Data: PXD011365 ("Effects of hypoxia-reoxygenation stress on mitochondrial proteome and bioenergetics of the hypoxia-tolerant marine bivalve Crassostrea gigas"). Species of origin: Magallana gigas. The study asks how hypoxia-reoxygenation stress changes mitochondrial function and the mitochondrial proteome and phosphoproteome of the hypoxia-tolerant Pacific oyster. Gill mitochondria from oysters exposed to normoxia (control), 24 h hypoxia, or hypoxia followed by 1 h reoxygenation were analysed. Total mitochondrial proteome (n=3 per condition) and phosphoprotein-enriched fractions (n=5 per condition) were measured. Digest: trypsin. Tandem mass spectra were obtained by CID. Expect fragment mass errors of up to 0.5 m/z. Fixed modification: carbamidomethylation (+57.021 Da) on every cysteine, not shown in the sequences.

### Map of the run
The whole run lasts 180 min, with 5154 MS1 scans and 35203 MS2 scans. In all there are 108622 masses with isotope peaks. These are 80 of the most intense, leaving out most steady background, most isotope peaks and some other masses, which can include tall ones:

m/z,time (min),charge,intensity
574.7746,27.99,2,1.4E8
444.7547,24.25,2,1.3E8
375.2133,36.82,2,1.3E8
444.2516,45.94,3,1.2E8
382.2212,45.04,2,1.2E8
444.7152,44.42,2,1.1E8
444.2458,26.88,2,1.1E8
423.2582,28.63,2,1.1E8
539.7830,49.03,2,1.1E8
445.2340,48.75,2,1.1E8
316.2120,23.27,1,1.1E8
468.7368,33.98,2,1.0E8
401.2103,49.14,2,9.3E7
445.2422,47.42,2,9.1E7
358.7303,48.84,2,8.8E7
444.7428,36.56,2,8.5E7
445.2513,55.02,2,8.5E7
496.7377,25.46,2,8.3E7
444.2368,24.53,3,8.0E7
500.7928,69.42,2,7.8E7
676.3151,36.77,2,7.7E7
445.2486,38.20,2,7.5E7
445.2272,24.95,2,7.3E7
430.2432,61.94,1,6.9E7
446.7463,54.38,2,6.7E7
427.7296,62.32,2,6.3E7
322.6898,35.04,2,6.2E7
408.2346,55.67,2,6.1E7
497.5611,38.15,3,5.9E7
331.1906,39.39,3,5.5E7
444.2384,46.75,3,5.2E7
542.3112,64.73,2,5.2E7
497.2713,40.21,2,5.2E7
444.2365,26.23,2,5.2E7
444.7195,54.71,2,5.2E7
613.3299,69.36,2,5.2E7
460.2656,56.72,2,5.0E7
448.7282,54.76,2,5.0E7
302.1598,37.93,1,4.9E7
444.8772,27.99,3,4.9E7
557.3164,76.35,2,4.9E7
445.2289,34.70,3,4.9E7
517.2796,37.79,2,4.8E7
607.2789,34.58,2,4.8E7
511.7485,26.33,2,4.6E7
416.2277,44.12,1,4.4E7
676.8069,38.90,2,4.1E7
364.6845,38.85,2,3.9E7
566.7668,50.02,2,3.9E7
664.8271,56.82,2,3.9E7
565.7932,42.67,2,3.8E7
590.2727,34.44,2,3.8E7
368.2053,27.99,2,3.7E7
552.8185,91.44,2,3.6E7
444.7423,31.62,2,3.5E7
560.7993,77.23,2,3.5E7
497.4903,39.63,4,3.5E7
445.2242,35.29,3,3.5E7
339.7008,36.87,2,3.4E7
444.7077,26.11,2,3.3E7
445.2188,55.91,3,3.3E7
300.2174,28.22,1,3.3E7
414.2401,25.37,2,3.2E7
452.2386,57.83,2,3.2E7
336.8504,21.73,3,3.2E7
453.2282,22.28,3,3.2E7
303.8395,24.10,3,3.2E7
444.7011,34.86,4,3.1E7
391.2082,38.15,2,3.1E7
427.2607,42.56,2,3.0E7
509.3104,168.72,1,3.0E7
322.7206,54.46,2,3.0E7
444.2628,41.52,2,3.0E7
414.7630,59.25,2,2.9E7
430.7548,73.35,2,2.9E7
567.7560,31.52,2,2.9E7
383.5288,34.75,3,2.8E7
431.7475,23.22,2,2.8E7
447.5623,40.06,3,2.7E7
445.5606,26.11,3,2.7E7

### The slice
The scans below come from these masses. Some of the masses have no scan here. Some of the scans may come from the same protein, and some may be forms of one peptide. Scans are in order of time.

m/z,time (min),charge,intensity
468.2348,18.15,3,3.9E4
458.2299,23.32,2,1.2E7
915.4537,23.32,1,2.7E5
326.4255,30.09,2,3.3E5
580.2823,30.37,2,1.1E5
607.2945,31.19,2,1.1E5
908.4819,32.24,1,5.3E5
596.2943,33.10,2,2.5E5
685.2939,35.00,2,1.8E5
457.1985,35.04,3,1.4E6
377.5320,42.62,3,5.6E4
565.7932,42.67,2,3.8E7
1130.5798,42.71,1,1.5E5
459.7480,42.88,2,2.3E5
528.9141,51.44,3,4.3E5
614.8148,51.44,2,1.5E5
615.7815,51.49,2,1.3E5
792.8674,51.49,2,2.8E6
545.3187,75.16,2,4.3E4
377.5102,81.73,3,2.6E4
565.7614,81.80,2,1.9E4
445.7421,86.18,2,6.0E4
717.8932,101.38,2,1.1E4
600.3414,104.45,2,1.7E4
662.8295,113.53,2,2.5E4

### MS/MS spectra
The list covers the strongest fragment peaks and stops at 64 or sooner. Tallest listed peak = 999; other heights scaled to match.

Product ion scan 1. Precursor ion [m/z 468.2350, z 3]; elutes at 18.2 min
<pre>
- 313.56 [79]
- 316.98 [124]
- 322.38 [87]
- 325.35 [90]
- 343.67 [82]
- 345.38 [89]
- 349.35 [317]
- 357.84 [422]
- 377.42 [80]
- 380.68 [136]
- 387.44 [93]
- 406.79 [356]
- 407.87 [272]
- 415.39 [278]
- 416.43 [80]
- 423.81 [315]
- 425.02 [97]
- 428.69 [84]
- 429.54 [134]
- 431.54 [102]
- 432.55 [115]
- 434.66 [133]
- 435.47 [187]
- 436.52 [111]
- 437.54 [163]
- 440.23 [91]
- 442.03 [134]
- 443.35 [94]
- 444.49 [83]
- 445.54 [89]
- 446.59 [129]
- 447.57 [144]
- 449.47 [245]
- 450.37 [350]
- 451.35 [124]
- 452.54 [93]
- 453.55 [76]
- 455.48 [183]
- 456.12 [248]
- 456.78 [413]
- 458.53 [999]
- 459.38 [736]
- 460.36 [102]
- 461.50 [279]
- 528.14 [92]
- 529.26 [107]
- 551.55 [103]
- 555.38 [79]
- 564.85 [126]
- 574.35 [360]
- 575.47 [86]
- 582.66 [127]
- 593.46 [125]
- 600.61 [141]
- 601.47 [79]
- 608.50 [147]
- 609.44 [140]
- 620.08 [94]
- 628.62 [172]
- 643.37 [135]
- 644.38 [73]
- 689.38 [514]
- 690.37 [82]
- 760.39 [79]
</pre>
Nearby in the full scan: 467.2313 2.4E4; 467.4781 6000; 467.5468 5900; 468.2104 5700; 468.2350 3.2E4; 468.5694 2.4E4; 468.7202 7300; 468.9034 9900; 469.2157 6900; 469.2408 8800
Annotated peaks:
m/z 322.38: b6++
m/z 345.38: y6++
m/z 357.84: b7++
m/z 415.39: b8++
m/z 440.23: b4-H2O
m/z 459.38: y4
m/z 460.36: y4 isotope
m/z 529.26: b5
m/z 574.35: y5
m/z 575.47: y5 isotope
m/z 593.46: b11++
m/z 643.37: b6
m/z 644.38: b6 isotope
m/z 689.38: y6
m/z 690.37: y6 isotope
m/z 760.39: y7
Leading candidate: SRVDANADDQIAK
Match probability: 99%
Other possibilities: n/a

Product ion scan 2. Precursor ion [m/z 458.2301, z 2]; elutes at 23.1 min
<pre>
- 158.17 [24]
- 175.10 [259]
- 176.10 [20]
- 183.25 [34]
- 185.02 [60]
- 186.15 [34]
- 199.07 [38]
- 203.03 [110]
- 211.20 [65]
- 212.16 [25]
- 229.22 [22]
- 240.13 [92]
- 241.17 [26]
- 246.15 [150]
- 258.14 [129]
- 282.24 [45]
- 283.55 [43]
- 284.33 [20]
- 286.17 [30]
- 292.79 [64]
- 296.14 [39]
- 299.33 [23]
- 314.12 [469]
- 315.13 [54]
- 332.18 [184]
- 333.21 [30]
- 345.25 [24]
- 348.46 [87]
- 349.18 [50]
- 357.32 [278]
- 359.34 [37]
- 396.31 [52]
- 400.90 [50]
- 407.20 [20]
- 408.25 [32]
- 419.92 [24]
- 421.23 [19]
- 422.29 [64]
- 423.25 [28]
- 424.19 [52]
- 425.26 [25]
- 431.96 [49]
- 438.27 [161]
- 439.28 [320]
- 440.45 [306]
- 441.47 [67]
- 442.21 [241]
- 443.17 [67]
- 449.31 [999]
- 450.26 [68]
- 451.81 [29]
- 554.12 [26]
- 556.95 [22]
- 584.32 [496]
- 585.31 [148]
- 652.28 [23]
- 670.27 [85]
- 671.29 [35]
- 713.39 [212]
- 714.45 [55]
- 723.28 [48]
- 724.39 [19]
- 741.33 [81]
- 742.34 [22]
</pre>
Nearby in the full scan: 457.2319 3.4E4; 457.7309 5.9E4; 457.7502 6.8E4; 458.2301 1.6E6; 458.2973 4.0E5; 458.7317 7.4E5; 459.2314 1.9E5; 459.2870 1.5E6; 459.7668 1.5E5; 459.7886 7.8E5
Annotated peaks:
m/z 175.10: y1 or a2
m/z 185.02: b2-H2O
m/z 203.03: b2
m/z 246.15: y2
m/z 314.12: b3-H2O
m/z 332.18: b3
m/z 357.32: y6++
m/z 359.34: y3
m/z 438.27: y4-H2O
m/z 439.28: y4-NH3
m/z 442.21: b4-H2O
m/z 449.31: prec-H2O++
m/z 584.32: y5
m/z 585.31: y5 isotope
m/z 652.28: b6-H2O
m/z 670.27: b6
m/z 671.29: b6 isotope
m/z 713.39: y6
m/z 714.45: y6 isotope
m/z 723.28: b7-H2O
m/z 741.33: b7
m/z 742.34: b7 isotope
Leading candidate: DSEQPLAR
Match probability: 99%
Other possibilities: n/a

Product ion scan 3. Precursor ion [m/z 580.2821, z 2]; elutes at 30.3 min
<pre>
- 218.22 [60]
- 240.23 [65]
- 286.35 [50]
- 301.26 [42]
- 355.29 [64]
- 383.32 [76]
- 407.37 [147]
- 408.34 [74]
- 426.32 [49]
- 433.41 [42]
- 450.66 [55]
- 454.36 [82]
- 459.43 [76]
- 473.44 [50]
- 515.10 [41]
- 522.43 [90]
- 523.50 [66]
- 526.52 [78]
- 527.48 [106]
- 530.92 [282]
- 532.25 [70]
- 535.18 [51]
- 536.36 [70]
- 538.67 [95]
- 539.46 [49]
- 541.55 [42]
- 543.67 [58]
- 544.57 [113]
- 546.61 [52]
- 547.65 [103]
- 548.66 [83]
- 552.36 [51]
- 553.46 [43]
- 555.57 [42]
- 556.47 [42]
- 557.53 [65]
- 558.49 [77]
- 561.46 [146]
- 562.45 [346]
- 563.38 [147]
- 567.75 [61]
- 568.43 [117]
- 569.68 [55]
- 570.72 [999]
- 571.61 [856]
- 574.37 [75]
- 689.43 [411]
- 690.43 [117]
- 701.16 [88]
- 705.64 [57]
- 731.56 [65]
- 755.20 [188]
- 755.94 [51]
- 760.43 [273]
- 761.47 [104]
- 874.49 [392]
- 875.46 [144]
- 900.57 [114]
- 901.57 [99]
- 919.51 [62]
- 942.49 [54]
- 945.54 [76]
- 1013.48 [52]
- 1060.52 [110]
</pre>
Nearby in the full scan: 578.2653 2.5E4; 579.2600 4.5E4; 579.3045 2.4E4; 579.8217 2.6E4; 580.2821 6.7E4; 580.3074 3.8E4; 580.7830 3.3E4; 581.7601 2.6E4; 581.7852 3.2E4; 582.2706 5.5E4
Against scan 1, this peptide measures about 243.13 Da lighter. Recurring here: that scan's y4, y5, y6 and y7.
Annotated peaks:
m/z 218.22: y2
m/z 383.32: b4-NH3
m/z 459.43: y4
m/z 473.44: y9++
m/z 530.92: y10++
m/z 574.37: y5
m/z 689.43: y6
m/z 690.43: y6 isotope
m/z 701.16: b7
m/z 760.43: y7
m/z 761.47: y7 isotope
m/z 874.49: y8
m/z 875.46: y8 isotope
m/z 942.49: b9
m/z 945.54: y9
m/z 1013.48: b10
m/z 1060.52: y10
Leading candidate: VDANADDQIAK
Match probability: 99%
Other possibilities: n/a

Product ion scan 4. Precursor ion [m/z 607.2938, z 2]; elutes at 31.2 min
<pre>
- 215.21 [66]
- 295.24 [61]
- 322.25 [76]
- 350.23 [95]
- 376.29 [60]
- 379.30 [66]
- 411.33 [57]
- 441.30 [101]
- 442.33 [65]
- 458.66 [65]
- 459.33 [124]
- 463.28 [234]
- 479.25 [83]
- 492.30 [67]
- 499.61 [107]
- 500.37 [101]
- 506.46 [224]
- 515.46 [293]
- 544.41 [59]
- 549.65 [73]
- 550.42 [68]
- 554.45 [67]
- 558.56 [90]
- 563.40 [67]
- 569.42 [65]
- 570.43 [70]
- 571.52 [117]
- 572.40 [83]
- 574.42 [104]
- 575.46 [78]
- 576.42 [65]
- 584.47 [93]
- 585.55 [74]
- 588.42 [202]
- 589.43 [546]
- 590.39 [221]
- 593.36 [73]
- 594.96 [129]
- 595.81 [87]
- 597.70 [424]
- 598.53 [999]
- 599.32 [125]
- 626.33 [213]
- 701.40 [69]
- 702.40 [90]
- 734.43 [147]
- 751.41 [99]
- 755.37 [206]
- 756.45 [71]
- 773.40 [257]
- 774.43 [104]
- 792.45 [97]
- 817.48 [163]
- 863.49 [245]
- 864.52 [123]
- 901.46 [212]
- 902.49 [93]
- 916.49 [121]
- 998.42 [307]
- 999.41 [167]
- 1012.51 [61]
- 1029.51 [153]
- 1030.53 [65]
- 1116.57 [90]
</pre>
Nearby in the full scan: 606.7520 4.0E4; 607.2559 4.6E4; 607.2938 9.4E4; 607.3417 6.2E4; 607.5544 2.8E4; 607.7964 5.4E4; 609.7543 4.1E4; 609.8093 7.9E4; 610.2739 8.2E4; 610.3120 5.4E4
Annotated peaks:
m/z 295.24: b3-H2O
m/z 376.29: y3
m/z 441.30: b4
m/z 463.28: y4
m/z 515.46: y8++
m/z 570.43: b5-H2O
m/z 588.42: b5
m/z 598.53: prec-H2O++
m/z 626.33: y5
m/z 734.43: b6-NH3
m/z 751.41: b6
m/z 755.37: y6-H2O
m/z 773.40: y6
m/z 774.43: y6 isotope
m/z 901.46: y7
m/z 902.49: y7 isotope
m/z 1012.51: y8-NH3
m/z 1029.51: y8
m/z 1030.53: y8 isotope
m/z 1116.57: y9
Leading candidate: PSQQFYSTQK
Match probability: 99%
Other possibilities: n/a

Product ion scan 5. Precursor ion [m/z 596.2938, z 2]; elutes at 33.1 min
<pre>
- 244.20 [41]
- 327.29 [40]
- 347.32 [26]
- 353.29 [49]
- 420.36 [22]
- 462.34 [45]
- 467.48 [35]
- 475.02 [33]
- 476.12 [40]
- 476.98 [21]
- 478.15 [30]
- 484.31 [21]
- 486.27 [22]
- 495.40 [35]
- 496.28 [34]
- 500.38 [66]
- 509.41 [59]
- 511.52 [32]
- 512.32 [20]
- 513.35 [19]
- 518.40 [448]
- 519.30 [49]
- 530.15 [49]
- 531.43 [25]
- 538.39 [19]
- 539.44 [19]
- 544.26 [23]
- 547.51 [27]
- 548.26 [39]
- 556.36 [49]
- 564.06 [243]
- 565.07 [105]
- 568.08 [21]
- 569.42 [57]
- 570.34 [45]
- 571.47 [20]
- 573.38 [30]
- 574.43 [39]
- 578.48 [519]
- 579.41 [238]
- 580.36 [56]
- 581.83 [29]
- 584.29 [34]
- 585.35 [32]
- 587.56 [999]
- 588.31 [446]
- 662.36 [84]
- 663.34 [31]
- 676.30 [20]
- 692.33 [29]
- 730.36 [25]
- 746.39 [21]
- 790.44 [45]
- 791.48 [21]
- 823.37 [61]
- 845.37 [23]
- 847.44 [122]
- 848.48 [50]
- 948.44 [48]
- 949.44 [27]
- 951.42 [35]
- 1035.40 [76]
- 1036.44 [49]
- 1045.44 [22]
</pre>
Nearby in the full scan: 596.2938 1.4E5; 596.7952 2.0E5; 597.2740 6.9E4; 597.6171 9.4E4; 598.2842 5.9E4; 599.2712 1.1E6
Annotated peaks:
m/z 244.20: b3
m/z 347.32: y3
m/z 462.34: y4
m/z 518.40: y10++
m/z 584.29: b7-NH3
m/z 587.56: prec-H2O++
m/z 662.36: y6
m/z 663.34: y6 isotope
m/z 730.36: b8
m/z 790.44: y7
m/z 791.48: y7 isotope
m/z 845.37: b9
m/z 847.44: y8
m/z 848.48: y8 isotope
m/z 948.44: y9
m/z 949.44: y9 isotope
m/z 1045.44: b11
Leading candidate: GVSTGQAEDSLK
Match probability: 99%
Other possibilities: n/a

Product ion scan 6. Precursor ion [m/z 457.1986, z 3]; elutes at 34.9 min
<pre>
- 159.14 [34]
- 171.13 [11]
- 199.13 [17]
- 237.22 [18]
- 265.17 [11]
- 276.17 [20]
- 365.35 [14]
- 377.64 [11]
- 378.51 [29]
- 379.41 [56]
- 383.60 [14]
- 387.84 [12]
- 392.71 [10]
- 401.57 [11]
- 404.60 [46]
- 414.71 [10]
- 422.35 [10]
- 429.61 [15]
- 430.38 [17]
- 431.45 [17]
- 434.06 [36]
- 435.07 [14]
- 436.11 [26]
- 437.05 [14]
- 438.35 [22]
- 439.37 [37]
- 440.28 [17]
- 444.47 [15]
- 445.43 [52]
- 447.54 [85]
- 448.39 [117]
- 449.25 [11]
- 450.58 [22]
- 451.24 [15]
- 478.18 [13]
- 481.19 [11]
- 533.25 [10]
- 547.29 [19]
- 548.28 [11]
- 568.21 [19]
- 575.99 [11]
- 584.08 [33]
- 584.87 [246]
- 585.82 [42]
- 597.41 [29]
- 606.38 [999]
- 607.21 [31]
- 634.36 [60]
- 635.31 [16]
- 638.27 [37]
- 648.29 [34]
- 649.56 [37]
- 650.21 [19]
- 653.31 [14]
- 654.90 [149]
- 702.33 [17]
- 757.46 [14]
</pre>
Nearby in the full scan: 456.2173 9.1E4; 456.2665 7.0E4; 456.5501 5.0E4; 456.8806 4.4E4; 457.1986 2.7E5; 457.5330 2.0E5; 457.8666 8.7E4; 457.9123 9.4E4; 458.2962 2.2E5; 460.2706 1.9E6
Annotated peaks:
m/z 159.14: b2
m/z 445.43: b8++
m/z 584.08: b10++
m/z 597.41: y10-H2O++
m/z 606.38: y10++
Leading candidate: ASPHDM[+15.9949]FSNYGK
Match probability: 99%
Other possibilities: n/a

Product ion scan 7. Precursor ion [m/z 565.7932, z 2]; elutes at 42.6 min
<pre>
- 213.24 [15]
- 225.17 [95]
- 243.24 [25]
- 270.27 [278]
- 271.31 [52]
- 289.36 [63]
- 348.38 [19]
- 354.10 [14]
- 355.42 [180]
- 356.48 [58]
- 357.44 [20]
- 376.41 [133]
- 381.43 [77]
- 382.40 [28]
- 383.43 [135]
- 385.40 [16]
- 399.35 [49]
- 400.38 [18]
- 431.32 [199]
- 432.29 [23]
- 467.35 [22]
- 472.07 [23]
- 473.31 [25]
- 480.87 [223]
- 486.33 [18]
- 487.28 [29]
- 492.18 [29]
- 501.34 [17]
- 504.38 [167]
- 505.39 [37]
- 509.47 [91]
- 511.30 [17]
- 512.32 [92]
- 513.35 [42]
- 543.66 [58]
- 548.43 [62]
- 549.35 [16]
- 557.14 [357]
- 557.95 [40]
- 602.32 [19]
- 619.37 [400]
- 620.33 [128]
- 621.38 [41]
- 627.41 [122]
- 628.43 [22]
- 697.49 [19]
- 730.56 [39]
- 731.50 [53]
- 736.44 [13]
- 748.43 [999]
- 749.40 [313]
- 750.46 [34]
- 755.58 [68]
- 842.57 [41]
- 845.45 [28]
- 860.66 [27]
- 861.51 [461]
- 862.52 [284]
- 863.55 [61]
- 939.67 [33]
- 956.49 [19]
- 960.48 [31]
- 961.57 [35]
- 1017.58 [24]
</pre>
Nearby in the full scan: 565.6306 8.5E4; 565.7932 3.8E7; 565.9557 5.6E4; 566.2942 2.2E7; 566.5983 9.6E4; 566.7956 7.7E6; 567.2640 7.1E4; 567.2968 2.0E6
Annotated peaks:
m/z 270.27: b3
m/z 289.36: y2
m/z 355.42: a4
m/z 376.41: y3
m/z 383.43: b4
m/z 431.32: y7++
m/z 480.87: y8++
m/z 487.28: y4-NH3
m/z 504.38: y4
m/z 505.39: y4 isotope
m/z 509.47: y9++
m/z 512.32: b5
m/z 513.35: b5 isotope
m/z 557.14: prec-H2O++
m/z 619.37: y5
m/z 620.33: y5 isotope
m/z 627.41: b6
m/z 628.43: b6 isotope
m/z 748.43: y6
m/z 749.40: y6 isotope
m/z 755.58: b7
m/z 842.57: b8
m/z 861.51: y7
m/z 862.52: y7 isotope
m/z 939.67: b9-NH3
m/z 960.48: y8
m/z 1017.58: y9
Leading candidate: LGVIEDQSNR
Match probability: 99%
Other possibilities: n/a

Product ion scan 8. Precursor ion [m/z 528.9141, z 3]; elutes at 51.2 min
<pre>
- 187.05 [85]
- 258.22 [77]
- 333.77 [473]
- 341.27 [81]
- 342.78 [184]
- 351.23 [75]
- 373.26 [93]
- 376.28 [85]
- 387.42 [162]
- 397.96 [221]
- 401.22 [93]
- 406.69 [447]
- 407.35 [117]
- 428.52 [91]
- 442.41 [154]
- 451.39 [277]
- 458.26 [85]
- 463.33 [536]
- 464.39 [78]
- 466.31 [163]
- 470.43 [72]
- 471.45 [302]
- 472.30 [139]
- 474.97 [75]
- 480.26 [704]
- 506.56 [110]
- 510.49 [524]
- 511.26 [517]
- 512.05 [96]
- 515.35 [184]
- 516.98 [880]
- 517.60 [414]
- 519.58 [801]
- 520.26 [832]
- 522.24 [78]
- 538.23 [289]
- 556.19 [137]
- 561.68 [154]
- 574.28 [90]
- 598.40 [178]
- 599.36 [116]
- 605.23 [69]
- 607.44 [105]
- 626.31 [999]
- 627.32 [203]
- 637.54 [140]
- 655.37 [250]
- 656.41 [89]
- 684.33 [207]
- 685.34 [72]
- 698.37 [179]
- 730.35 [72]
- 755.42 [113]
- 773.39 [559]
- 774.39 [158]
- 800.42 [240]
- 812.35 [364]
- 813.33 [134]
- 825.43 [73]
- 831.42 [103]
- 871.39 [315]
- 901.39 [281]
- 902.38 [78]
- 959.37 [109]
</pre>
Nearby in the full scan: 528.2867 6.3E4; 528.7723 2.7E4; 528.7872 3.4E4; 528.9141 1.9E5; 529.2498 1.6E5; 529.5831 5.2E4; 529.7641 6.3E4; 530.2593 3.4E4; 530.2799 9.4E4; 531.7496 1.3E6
Compared with scan 4, this peptide measures about 371.15 Da heavier. Shared peaks include that scan's y3, y4, y5, y6, y7 and y8++. Moved by the same mass: that scan's b4 to 812.35 (b7 here), b5 to 959.37 (b8 here).
Annotated peaks:
m/z 258.22: y2-NH3
m/z 333.77: b6-H2O++
m/z 342.78: b6++
m/z 376.28: y3
m/z 387.42: y6++
m/z 406.69: b7++
m/z 442.41: y7-H2O++
m/z 451.39: y7++
m/z 463.33: y4
m/z 464.39: y4 isotope
m/z 471.45: b8-H2O++
m/z 480.26: b8++
m/z 515.35: y8++
m/z 538.23: b5-H2O
m/z 556.19: b5
m/z 561.68: b9++
m/z 598.40: y10-H2O++
m/z 605.23: b10++
m/z 607.44: y10++
m/z 626.31: y5
m/z 627.32: y5 isotope
m/z 684.33: b6
m/z 685.34: b6 isotope
m/z 773.39: y6
m/z 774.39: y6 isotope
m/z 812.35: b7
m/z 813.33: b7 isotope
m/z 901.39: y7
m/z 902.38: y7 isotope
m/z 959.37: b8
Leading candidate: QQDPSQQFYSTQK
Match probability: 99%
Other possibilities: n/a

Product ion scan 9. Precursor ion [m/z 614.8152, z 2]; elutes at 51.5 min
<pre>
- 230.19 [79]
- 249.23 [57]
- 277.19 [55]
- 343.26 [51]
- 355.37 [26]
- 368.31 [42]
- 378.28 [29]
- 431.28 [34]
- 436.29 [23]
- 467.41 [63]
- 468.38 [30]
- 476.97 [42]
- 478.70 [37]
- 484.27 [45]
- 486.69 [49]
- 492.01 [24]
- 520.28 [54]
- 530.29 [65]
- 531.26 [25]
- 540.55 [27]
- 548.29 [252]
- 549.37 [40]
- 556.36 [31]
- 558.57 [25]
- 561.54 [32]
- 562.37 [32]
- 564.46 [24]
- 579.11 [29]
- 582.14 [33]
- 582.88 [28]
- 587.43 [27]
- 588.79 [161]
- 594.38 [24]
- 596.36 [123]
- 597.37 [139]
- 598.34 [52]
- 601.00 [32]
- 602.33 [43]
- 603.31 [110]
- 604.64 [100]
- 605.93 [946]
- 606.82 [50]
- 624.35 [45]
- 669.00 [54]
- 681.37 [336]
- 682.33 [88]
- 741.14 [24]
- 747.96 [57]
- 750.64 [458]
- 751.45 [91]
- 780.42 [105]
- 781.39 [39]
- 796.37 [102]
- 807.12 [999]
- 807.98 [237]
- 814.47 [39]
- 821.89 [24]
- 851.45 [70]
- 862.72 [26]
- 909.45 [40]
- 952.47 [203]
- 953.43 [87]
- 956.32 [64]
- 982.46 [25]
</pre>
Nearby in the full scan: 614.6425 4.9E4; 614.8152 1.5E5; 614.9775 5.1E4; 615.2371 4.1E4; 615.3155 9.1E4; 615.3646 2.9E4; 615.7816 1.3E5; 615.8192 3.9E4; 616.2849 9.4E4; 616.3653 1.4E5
Annotated peaks:
m/z 249.23: a2
m/z 277.19: b2
m/z 378.28: b3
m/z 431.28: b4-H2O
m/z 436.29: y4
m/z 530.29: b5-H2O
m/z 531.26: b5-H2O isotope
m/z 548.29: b5
m/z 549.37: b5 isotope
m/z 587.43: b6-H2O
m/z 605.93: prec-H2O++
m/z 624.35: y6
m/z 681.37: y7
m/z 682.33: y7 isotope
m/z 780.42: y8
m/z 781.39: y8 isotope
m/z 851.45: y9
m/z 952.47: y10
m/z 953.43: y10 isotope
Leading candidate: YLTAVGSTASMK
Match probability: 99%
Other possibilities: n/a

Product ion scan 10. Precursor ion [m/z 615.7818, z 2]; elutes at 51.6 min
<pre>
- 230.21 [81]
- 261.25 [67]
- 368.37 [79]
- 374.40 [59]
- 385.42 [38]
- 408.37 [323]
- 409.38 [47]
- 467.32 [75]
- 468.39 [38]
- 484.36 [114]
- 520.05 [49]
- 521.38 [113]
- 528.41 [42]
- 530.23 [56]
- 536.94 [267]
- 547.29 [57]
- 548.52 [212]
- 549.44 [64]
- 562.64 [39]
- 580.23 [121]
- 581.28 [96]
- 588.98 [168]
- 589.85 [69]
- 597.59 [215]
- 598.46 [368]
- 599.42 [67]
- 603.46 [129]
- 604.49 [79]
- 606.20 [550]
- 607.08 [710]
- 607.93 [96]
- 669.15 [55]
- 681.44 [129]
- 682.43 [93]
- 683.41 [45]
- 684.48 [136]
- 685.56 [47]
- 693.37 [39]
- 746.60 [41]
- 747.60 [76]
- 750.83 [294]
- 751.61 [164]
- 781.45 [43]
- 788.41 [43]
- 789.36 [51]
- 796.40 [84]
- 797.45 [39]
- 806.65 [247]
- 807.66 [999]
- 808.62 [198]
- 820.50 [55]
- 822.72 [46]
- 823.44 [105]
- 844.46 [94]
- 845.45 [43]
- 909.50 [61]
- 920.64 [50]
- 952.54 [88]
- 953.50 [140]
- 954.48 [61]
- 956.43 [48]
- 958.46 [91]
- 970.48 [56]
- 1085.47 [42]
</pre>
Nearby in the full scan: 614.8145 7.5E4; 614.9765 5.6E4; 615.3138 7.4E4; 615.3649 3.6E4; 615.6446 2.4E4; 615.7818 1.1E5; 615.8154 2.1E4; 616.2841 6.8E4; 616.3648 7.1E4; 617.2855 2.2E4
Annotated peaks:
m/z 261.25: y2
m/z 408.37: y3
m/z 409.38: y3 isotope
m/z 521.38: y4
m/z 530.23: b5-NH3
m/z 536.94: y8++
m/z 547.29: b5
m/z 607.08: prec-H2O++
m/z 684.48: y5
m/z 685.56: y5 isotope
m/z 693.37: b6-NH3
m/z 823.44: b7
m/z 844.46: y6
m/z 845.45: y6 isotope
m/z 952.54: b8-H2O
m/z 953.50: b8-NH3
m/z 954.48: b8-NH3 isotope
m/z 958.46: y7
m/z 970.48: b8
Leading candidate: ASNNCYIFNK
Match probability: 99%
Other possibilities: n/a

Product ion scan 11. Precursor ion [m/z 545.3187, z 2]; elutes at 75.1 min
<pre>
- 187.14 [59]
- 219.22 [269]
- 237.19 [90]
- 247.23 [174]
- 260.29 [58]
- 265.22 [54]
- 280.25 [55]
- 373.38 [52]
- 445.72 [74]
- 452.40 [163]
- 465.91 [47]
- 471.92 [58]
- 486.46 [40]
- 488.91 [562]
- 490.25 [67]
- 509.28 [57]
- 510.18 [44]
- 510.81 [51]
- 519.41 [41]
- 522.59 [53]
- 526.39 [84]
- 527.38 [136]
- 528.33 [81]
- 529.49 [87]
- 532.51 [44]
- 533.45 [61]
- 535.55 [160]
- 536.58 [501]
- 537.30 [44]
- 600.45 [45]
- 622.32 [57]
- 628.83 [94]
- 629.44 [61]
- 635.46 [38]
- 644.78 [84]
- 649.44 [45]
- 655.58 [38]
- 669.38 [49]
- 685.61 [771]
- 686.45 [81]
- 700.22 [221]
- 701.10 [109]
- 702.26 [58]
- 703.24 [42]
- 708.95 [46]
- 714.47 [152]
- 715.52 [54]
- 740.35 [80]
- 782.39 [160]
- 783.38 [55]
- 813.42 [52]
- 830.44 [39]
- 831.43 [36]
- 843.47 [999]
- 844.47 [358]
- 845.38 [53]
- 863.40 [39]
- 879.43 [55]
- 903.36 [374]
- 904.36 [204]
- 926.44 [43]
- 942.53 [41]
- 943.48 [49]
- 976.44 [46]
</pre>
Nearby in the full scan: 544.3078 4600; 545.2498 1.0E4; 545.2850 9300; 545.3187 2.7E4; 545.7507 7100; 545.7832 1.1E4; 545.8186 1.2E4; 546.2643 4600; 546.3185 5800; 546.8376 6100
Annotated peaks:
m/z 219.22: a2
m/z 247.23: b2
m/z 260.29: y2
m/z 373.38: y3
m/z 486.46: y4
m/z 490.25: b4
m/z 536.58: prec-H2O++
m/z 600.45: y5
m/z 700.22: b6-NH3
m/z 701.10: b6-NH3 isotope
m/z 714.47: y6
m/z 715.52: y6 isotope
m/z 813.42: b7-NH3
m/z 830.44: b7
m/z 843.47: y7
m/z 844.47: y7 isotope
m/z 926.44: b8-NH3
m/z 942.53: y8
m/z 943.48: b8
Leading candidate: FVENNLILK
Match probability: 99%
Other possibilities: n/a

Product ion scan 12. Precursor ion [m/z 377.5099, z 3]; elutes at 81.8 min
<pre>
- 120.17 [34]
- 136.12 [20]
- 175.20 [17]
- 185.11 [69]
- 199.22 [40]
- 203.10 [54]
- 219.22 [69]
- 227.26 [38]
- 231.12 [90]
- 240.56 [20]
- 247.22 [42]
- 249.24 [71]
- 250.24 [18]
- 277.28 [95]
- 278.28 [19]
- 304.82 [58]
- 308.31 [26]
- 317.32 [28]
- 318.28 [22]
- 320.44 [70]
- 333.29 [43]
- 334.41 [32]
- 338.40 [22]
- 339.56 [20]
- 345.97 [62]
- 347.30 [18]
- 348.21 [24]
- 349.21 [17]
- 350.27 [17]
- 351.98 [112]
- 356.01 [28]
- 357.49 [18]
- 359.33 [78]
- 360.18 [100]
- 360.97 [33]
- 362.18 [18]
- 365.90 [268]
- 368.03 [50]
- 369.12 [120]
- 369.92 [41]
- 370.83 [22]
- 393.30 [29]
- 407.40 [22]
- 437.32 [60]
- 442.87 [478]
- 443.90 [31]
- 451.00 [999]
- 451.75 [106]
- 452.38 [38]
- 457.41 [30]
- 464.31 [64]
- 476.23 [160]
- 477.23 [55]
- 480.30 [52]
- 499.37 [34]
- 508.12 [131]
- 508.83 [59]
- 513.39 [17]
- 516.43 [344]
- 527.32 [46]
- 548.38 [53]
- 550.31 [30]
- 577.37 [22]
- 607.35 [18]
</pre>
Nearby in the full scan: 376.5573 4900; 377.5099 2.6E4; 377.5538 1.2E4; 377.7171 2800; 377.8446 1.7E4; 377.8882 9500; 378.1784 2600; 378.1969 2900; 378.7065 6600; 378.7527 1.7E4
Annotated peaks:
m/z 120.17: F immonium
m/z 136.12: Y immonium
m/z 203.10: a2
m/z 231.12: b2
m/z 333.29: y2
m/z 360.18: y5-H2O++
m/z 369.12: y5++
m/z 451.00: y6++
m/z 480.30: y3
m/z 508.12: y7++
Leading candidate: DDYEKFWK
Match probability: 99%
Other possibilities: n/a

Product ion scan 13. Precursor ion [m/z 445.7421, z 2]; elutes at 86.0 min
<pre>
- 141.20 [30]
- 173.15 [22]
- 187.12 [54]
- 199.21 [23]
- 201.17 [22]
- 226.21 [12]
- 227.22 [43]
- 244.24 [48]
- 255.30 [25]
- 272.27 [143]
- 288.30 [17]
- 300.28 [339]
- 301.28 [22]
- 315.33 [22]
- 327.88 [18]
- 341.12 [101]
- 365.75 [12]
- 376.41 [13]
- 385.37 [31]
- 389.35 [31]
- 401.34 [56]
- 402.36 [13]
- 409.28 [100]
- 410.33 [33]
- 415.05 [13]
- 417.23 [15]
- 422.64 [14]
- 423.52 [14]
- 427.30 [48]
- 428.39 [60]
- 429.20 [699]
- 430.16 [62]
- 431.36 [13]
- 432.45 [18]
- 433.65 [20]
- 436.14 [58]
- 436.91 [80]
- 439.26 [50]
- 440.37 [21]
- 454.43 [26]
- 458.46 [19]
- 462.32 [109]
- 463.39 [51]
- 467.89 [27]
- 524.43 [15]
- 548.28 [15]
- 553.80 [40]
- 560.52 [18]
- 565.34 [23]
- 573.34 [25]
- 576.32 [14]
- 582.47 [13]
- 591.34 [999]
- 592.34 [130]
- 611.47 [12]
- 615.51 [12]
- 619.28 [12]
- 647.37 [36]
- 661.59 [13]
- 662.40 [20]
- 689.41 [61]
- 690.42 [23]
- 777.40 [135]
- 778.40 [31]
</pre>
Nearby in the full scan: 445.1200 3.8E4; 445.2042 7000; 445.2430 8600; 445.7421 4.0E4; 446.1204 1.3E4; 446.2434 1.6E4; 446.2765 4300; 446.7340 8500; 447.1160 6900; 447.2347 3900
Annotated peaks:
m/z 227.22: y2-NH3
m/z 244.24: y2
m/z 272.27: a2
m/z 300.28: b2
m/z 315.33: y3
m/z 389.35: y6++
m/z 401.34: a3
m/z 429.20: b3
m/z 430.16: b3 isotope
m/z 436.91: prec-H2O++
m/z 462.32: y4
m/z 573.34: y5-H2O
m/z 591.34: y5
m/z 592.34: y5 isotope
m/z 647.37: b5
m/z 777.40: y6
m/z 778.40: y6 isotope
Leading candidate: LWEFAPK
Match probability: 99%
Other possibilities: n/a

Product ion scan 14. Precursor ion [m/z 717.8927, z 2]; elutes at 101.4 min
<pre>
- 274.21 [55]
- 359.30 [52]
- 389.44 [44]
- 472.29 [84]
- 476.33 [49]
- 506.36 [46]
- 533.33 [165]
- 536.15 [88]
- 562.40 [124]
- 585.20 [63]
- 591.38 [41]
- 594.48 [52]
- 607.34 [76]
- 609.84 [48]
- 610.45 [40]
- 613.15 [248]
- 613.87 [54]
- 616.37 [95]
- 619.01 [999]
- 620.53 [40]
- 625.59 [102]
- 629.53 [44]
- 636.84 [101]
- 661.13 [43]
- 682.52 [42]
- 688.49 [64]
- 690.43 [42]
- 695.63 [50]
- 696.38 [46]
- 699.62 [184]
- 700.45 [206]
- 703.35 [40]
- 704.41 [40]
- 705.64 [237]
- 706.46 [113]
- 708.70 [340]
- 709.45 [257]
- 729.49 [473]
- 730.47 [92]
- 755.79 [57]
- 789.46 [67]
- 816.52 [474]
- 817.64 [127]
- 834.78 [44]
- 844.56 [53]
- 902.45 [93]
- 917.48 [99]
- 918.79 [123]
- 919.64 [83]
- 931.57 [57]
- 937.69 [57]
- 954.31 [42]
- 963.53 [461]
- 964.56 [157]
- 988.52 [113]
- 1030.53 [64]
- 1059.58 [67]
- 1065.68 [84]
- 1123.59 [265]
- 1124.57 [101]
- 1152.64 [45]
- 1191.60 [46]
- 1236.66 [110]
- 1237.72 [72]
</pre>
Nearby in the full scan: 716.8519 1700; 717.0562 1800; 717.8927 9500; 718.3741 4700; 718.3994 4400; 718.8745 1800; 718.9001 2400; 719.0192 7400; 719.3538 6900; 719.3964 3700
Annotated peaks:
m/z 472.29: b4
m/z 476.33: y4
m/z 533.33: y5
m/z 562.40: y10++
m/z 591.38: a5
m/z 619.01: y11++
m/z 688.49: b6-H2O
m/z 708.70: prec-H2O++
m/z 729.49: y7
m/z 730.47: y7 isotope
m/z 816.52: y8
m/z 817.64: y8 isotope
m/z 902.45: b8
m/z 931.57: a9
m/z 963.53: y9
m/z 964.56: y9 isotope
m/z 1123.59: y10
m/z 1124.57: y10 isotope
m/z 1236.66: y11
m/z 1237.72: y11 isotope
Leading candidate: VVLCFSPVGSTLR
Match probability: 99%
Other possibilities: n/a

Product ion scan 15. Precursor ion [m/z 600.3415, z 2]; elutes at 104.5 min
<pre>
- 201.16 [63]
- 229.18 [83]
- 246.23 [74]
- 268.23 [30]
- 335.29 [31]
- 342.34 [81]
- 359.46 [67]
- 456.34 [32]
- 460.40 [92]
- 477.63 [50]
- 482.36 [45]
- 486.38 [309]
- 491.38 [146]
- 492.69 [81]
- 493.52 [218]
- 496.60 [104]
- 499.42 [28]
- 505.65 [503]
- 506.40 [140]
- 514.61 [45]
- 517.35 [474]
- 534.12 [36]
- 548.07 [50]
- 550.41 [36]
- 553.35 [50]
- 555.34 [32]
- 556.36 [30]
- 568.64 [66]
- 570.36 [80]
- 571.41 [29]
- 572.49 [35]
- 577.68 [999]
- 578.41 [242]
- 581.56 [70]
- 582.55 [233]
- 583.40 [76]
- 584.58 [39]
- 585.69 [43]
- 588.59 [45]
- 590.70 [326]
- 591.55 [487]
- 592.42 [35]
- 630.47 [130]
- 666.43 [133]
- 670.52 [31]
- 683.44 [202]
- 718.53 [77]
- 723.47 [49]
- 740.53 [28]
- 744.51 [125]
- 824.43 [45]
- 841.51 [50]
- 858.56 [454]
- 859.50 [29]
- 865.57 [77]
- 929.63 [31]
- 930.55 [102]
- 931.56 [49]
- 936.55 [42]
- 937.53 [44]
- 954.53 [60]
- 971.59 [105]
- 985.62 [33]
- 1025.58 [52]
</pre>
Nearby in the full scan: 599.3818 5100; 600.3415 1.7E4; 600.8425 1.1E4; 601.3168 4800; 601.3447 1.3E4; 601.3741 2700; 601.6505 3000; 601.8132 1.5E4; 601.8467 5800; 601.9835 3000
Annotated peaks:
m/z 201.16: a2
m/z 229.18: b2
m/z 246.23: y2
m/z 342.34: b3
m/z 456.34: b4
m/z 460.40: y4
m/z 486.38: y9++
m/z 499.42: y5-H2O
m/z 517.35: y5
m/z 553.35: b5-NH3
m/z 570.36: b5
m/z 571.41: b5 isotope
m/z 591.55: prec-H2O++
m/z 630.47: y6
m/z 666.43: b6-NH3
m/z 683.44: b6
m/z 723.47: b7-NH3
m/z 740.53: b7
m/z 744.51: y7
m/z 824.43: b8-NH3
m/z 858.56: y8
m/z 859.50: y8 isotope
m/z 936.55: b9-H2O
m/z 937.53: b9-NH3
m/z 971.59: y9
m/z 1025.58: b10
Leading candidate: DLINNLGTIAR
Match probability: 99%
Other possibilities: n/a

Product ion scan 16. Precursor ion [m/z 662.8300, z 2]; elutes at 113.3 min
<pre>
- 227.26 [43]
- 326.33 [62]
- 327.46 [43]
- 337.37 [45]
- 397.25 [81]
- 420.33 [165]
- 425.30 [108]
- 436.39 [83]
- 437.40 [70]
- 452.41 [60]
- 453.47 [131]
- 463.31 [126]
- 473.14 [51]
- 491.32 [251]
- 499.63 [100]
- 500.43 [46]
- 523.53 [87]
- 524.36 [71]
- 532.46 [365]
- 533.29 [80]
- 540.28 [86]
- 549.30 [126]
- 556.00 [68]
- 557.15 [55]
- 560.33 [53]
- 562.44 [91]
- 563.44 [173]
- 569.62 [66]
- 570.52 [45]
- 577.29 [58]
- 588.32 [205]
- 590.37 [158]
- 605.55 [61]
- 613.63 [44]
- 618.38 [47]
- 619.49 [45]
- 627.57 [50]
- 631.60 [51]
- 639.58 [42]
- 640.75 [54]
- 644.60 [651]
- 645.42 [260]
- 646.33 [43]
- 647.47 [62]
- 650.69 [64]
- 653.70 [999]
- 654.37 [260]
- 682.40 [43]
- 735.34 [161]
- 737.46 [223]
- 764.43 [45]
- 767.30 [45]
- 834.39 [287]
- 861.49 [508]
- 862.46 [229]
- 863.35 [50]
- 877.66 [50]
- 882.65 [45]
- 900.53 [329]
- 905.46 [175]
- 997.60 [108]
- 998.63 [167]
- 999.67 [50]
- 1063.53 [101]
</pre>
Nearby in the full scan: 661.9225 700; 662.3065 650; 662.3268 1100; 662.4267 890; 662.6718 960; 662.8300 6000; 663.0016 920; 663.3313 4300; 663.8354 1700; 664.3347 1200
Annotated peaks:
m/z 397.25: a4
m/z 420.33: y4
m/z 425.30: b4
m/z 491.32: y5
m/z 560.33: a5
m/z 588.32: b5
m/z 590.37: y6
m/z 653.70: prec-H2O++
m/z 735.34: b6
m/z 737.46: y7
m/z 834.39: b7
m/z 900.53: y8
m/z 905.46: b8
m/z 1063.53: b10
Leading candidate: [-17.0265]-QEAIYFVAGTSR
Match probability: 99%
Other possibilities: n/a

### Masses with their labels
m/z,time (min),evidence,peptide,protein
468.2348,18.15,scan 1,SRVDANADDQIAK,a variant or close relative of Histidine kinase/HSP90-like ATPase domain-containing protein (A0A8W8LXQ1)
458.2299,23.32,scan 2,DSEQPLAR,Histidine kinase/HSP90-like ATPase domain-containing protein (A0A8W8LXQ1)
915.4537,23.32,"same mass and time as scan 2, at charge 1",DSEQPLAR,Histidine kinase/HSP90-like ATPase domain-containing protein (A0A8W8LXQ1)
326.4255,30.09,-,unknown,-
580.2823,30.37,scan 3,VDANADDQIAK,a variant or close relative of Histidine kinase/HSP90-like ATPase domain-containing protein (A0A8W8LXQ1)
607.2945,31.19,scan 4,PSQQFYSTQK,Histidine kinase/HSP90-like ATPase domain-containing protein (A0A8W8LXQ1)
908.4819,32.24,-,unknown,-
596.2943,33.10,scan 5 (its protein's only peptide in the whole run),GVSTGQAEDSLK,Contactin (A0A8W8NK61) (rests on one peptide)
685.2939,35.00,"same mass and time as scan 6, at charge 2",ASPHDM[+15.9949]FSNYGK,Histidine kinase/HSP90-like ATPase domain-containing protein (A0A8W8LXQ1)
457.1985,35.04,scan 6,ASPHDM[+15.9949]FSNYGK,Histidine kinase/HSP90-like ATPase domain-containing protein (A0A8W8LXQ1)
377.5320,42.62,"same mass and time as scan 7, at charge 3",LGVIEDQSNR,Histidine kinase/HSP90-like ATPase domain-containing protein (A0A8W8LXQ1)
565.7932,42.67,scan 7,LGVIEDQSNR,Histidine kinase/HSP90-like ATPase domain-containing protein (A0A8W8LXQ1)
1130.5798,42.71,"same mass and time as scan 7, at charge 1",LGVIEDQSNR,Histidine kinase/HSP90-like ATPase domain-containing protein (A0A8W8LXQ1)
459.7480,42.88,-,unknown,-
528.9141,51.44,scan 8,QQDPSQQFYSTQK,Histidine kinase/HSP90-like ATPase domain-containing protein (A0A8W8LXQ1)
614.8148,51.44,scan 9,YLTAVGSTASMK,Fascin (A0A8W8NIX7)
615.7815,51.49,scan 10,ASNNCYIFNK,Fascin (A0A8W8NIX7)
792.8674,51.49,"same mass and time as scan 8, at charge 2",QQDPSQQFYSTQK,Histidine kinase/HSP90-like ATPase domain-containing protein (A0A8W8LXQ1)
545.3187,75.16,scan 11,FVENNLILK,3-phosphoinositide-dependent protein kinase 1 (A0A8W8MLZ2)
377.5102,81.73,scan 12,DDYEKFWK,Histidine kinase/HSP90-like ATPase domain-containing protein (A0A8W8LXQ1)
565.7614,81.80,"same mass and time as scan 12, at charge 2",DDYEKFWK,Histidine kinase/HSP90-like ATPase domain-containing protein (A0A8W8LXQ1)
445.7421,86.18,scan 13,LWEFAPK,"Dynein beta chain, ciliary (K1PAG1)"
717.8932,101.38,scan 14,VVLCFSPVGSTLR,"Dynein beta chain, ciliary (K1PAG1)"
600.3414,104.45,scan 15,DLINNLGTIAR,Histidine kinase/HSP90-like ATPase domain-containing protein (A0A8W8LXQ1)
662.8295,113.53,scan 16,[-17.0265]-QEAIYFVAGTSR,Histidine kinase/HSP90-like ATPase domain-containing protein (A0A8W8LXQ1)

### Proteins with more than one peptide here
- Scans 1, 2, 3, 4, 6, 7, 8, 12, 15 and 16: 10 peptides of Histidine kinase/HSP90-like ATPase domain-containing protein (A0A8W8LXQ1, Magallana gigas) or of its close relatives.
- Scans 9 and 10: 2 peptides of Fascin (A0A8W8NIX7, Magallana gigas). These scans cover residues 233-244 and 353-362 of its 508 residues.
- Scans 13 and 14: 2 peptides of Dynein beta chain, ciliary (CGI_10005381, K1PAG1, Magallana gigas). These scans cover residues 403-409 and 2926-2938 of its 4464 residues.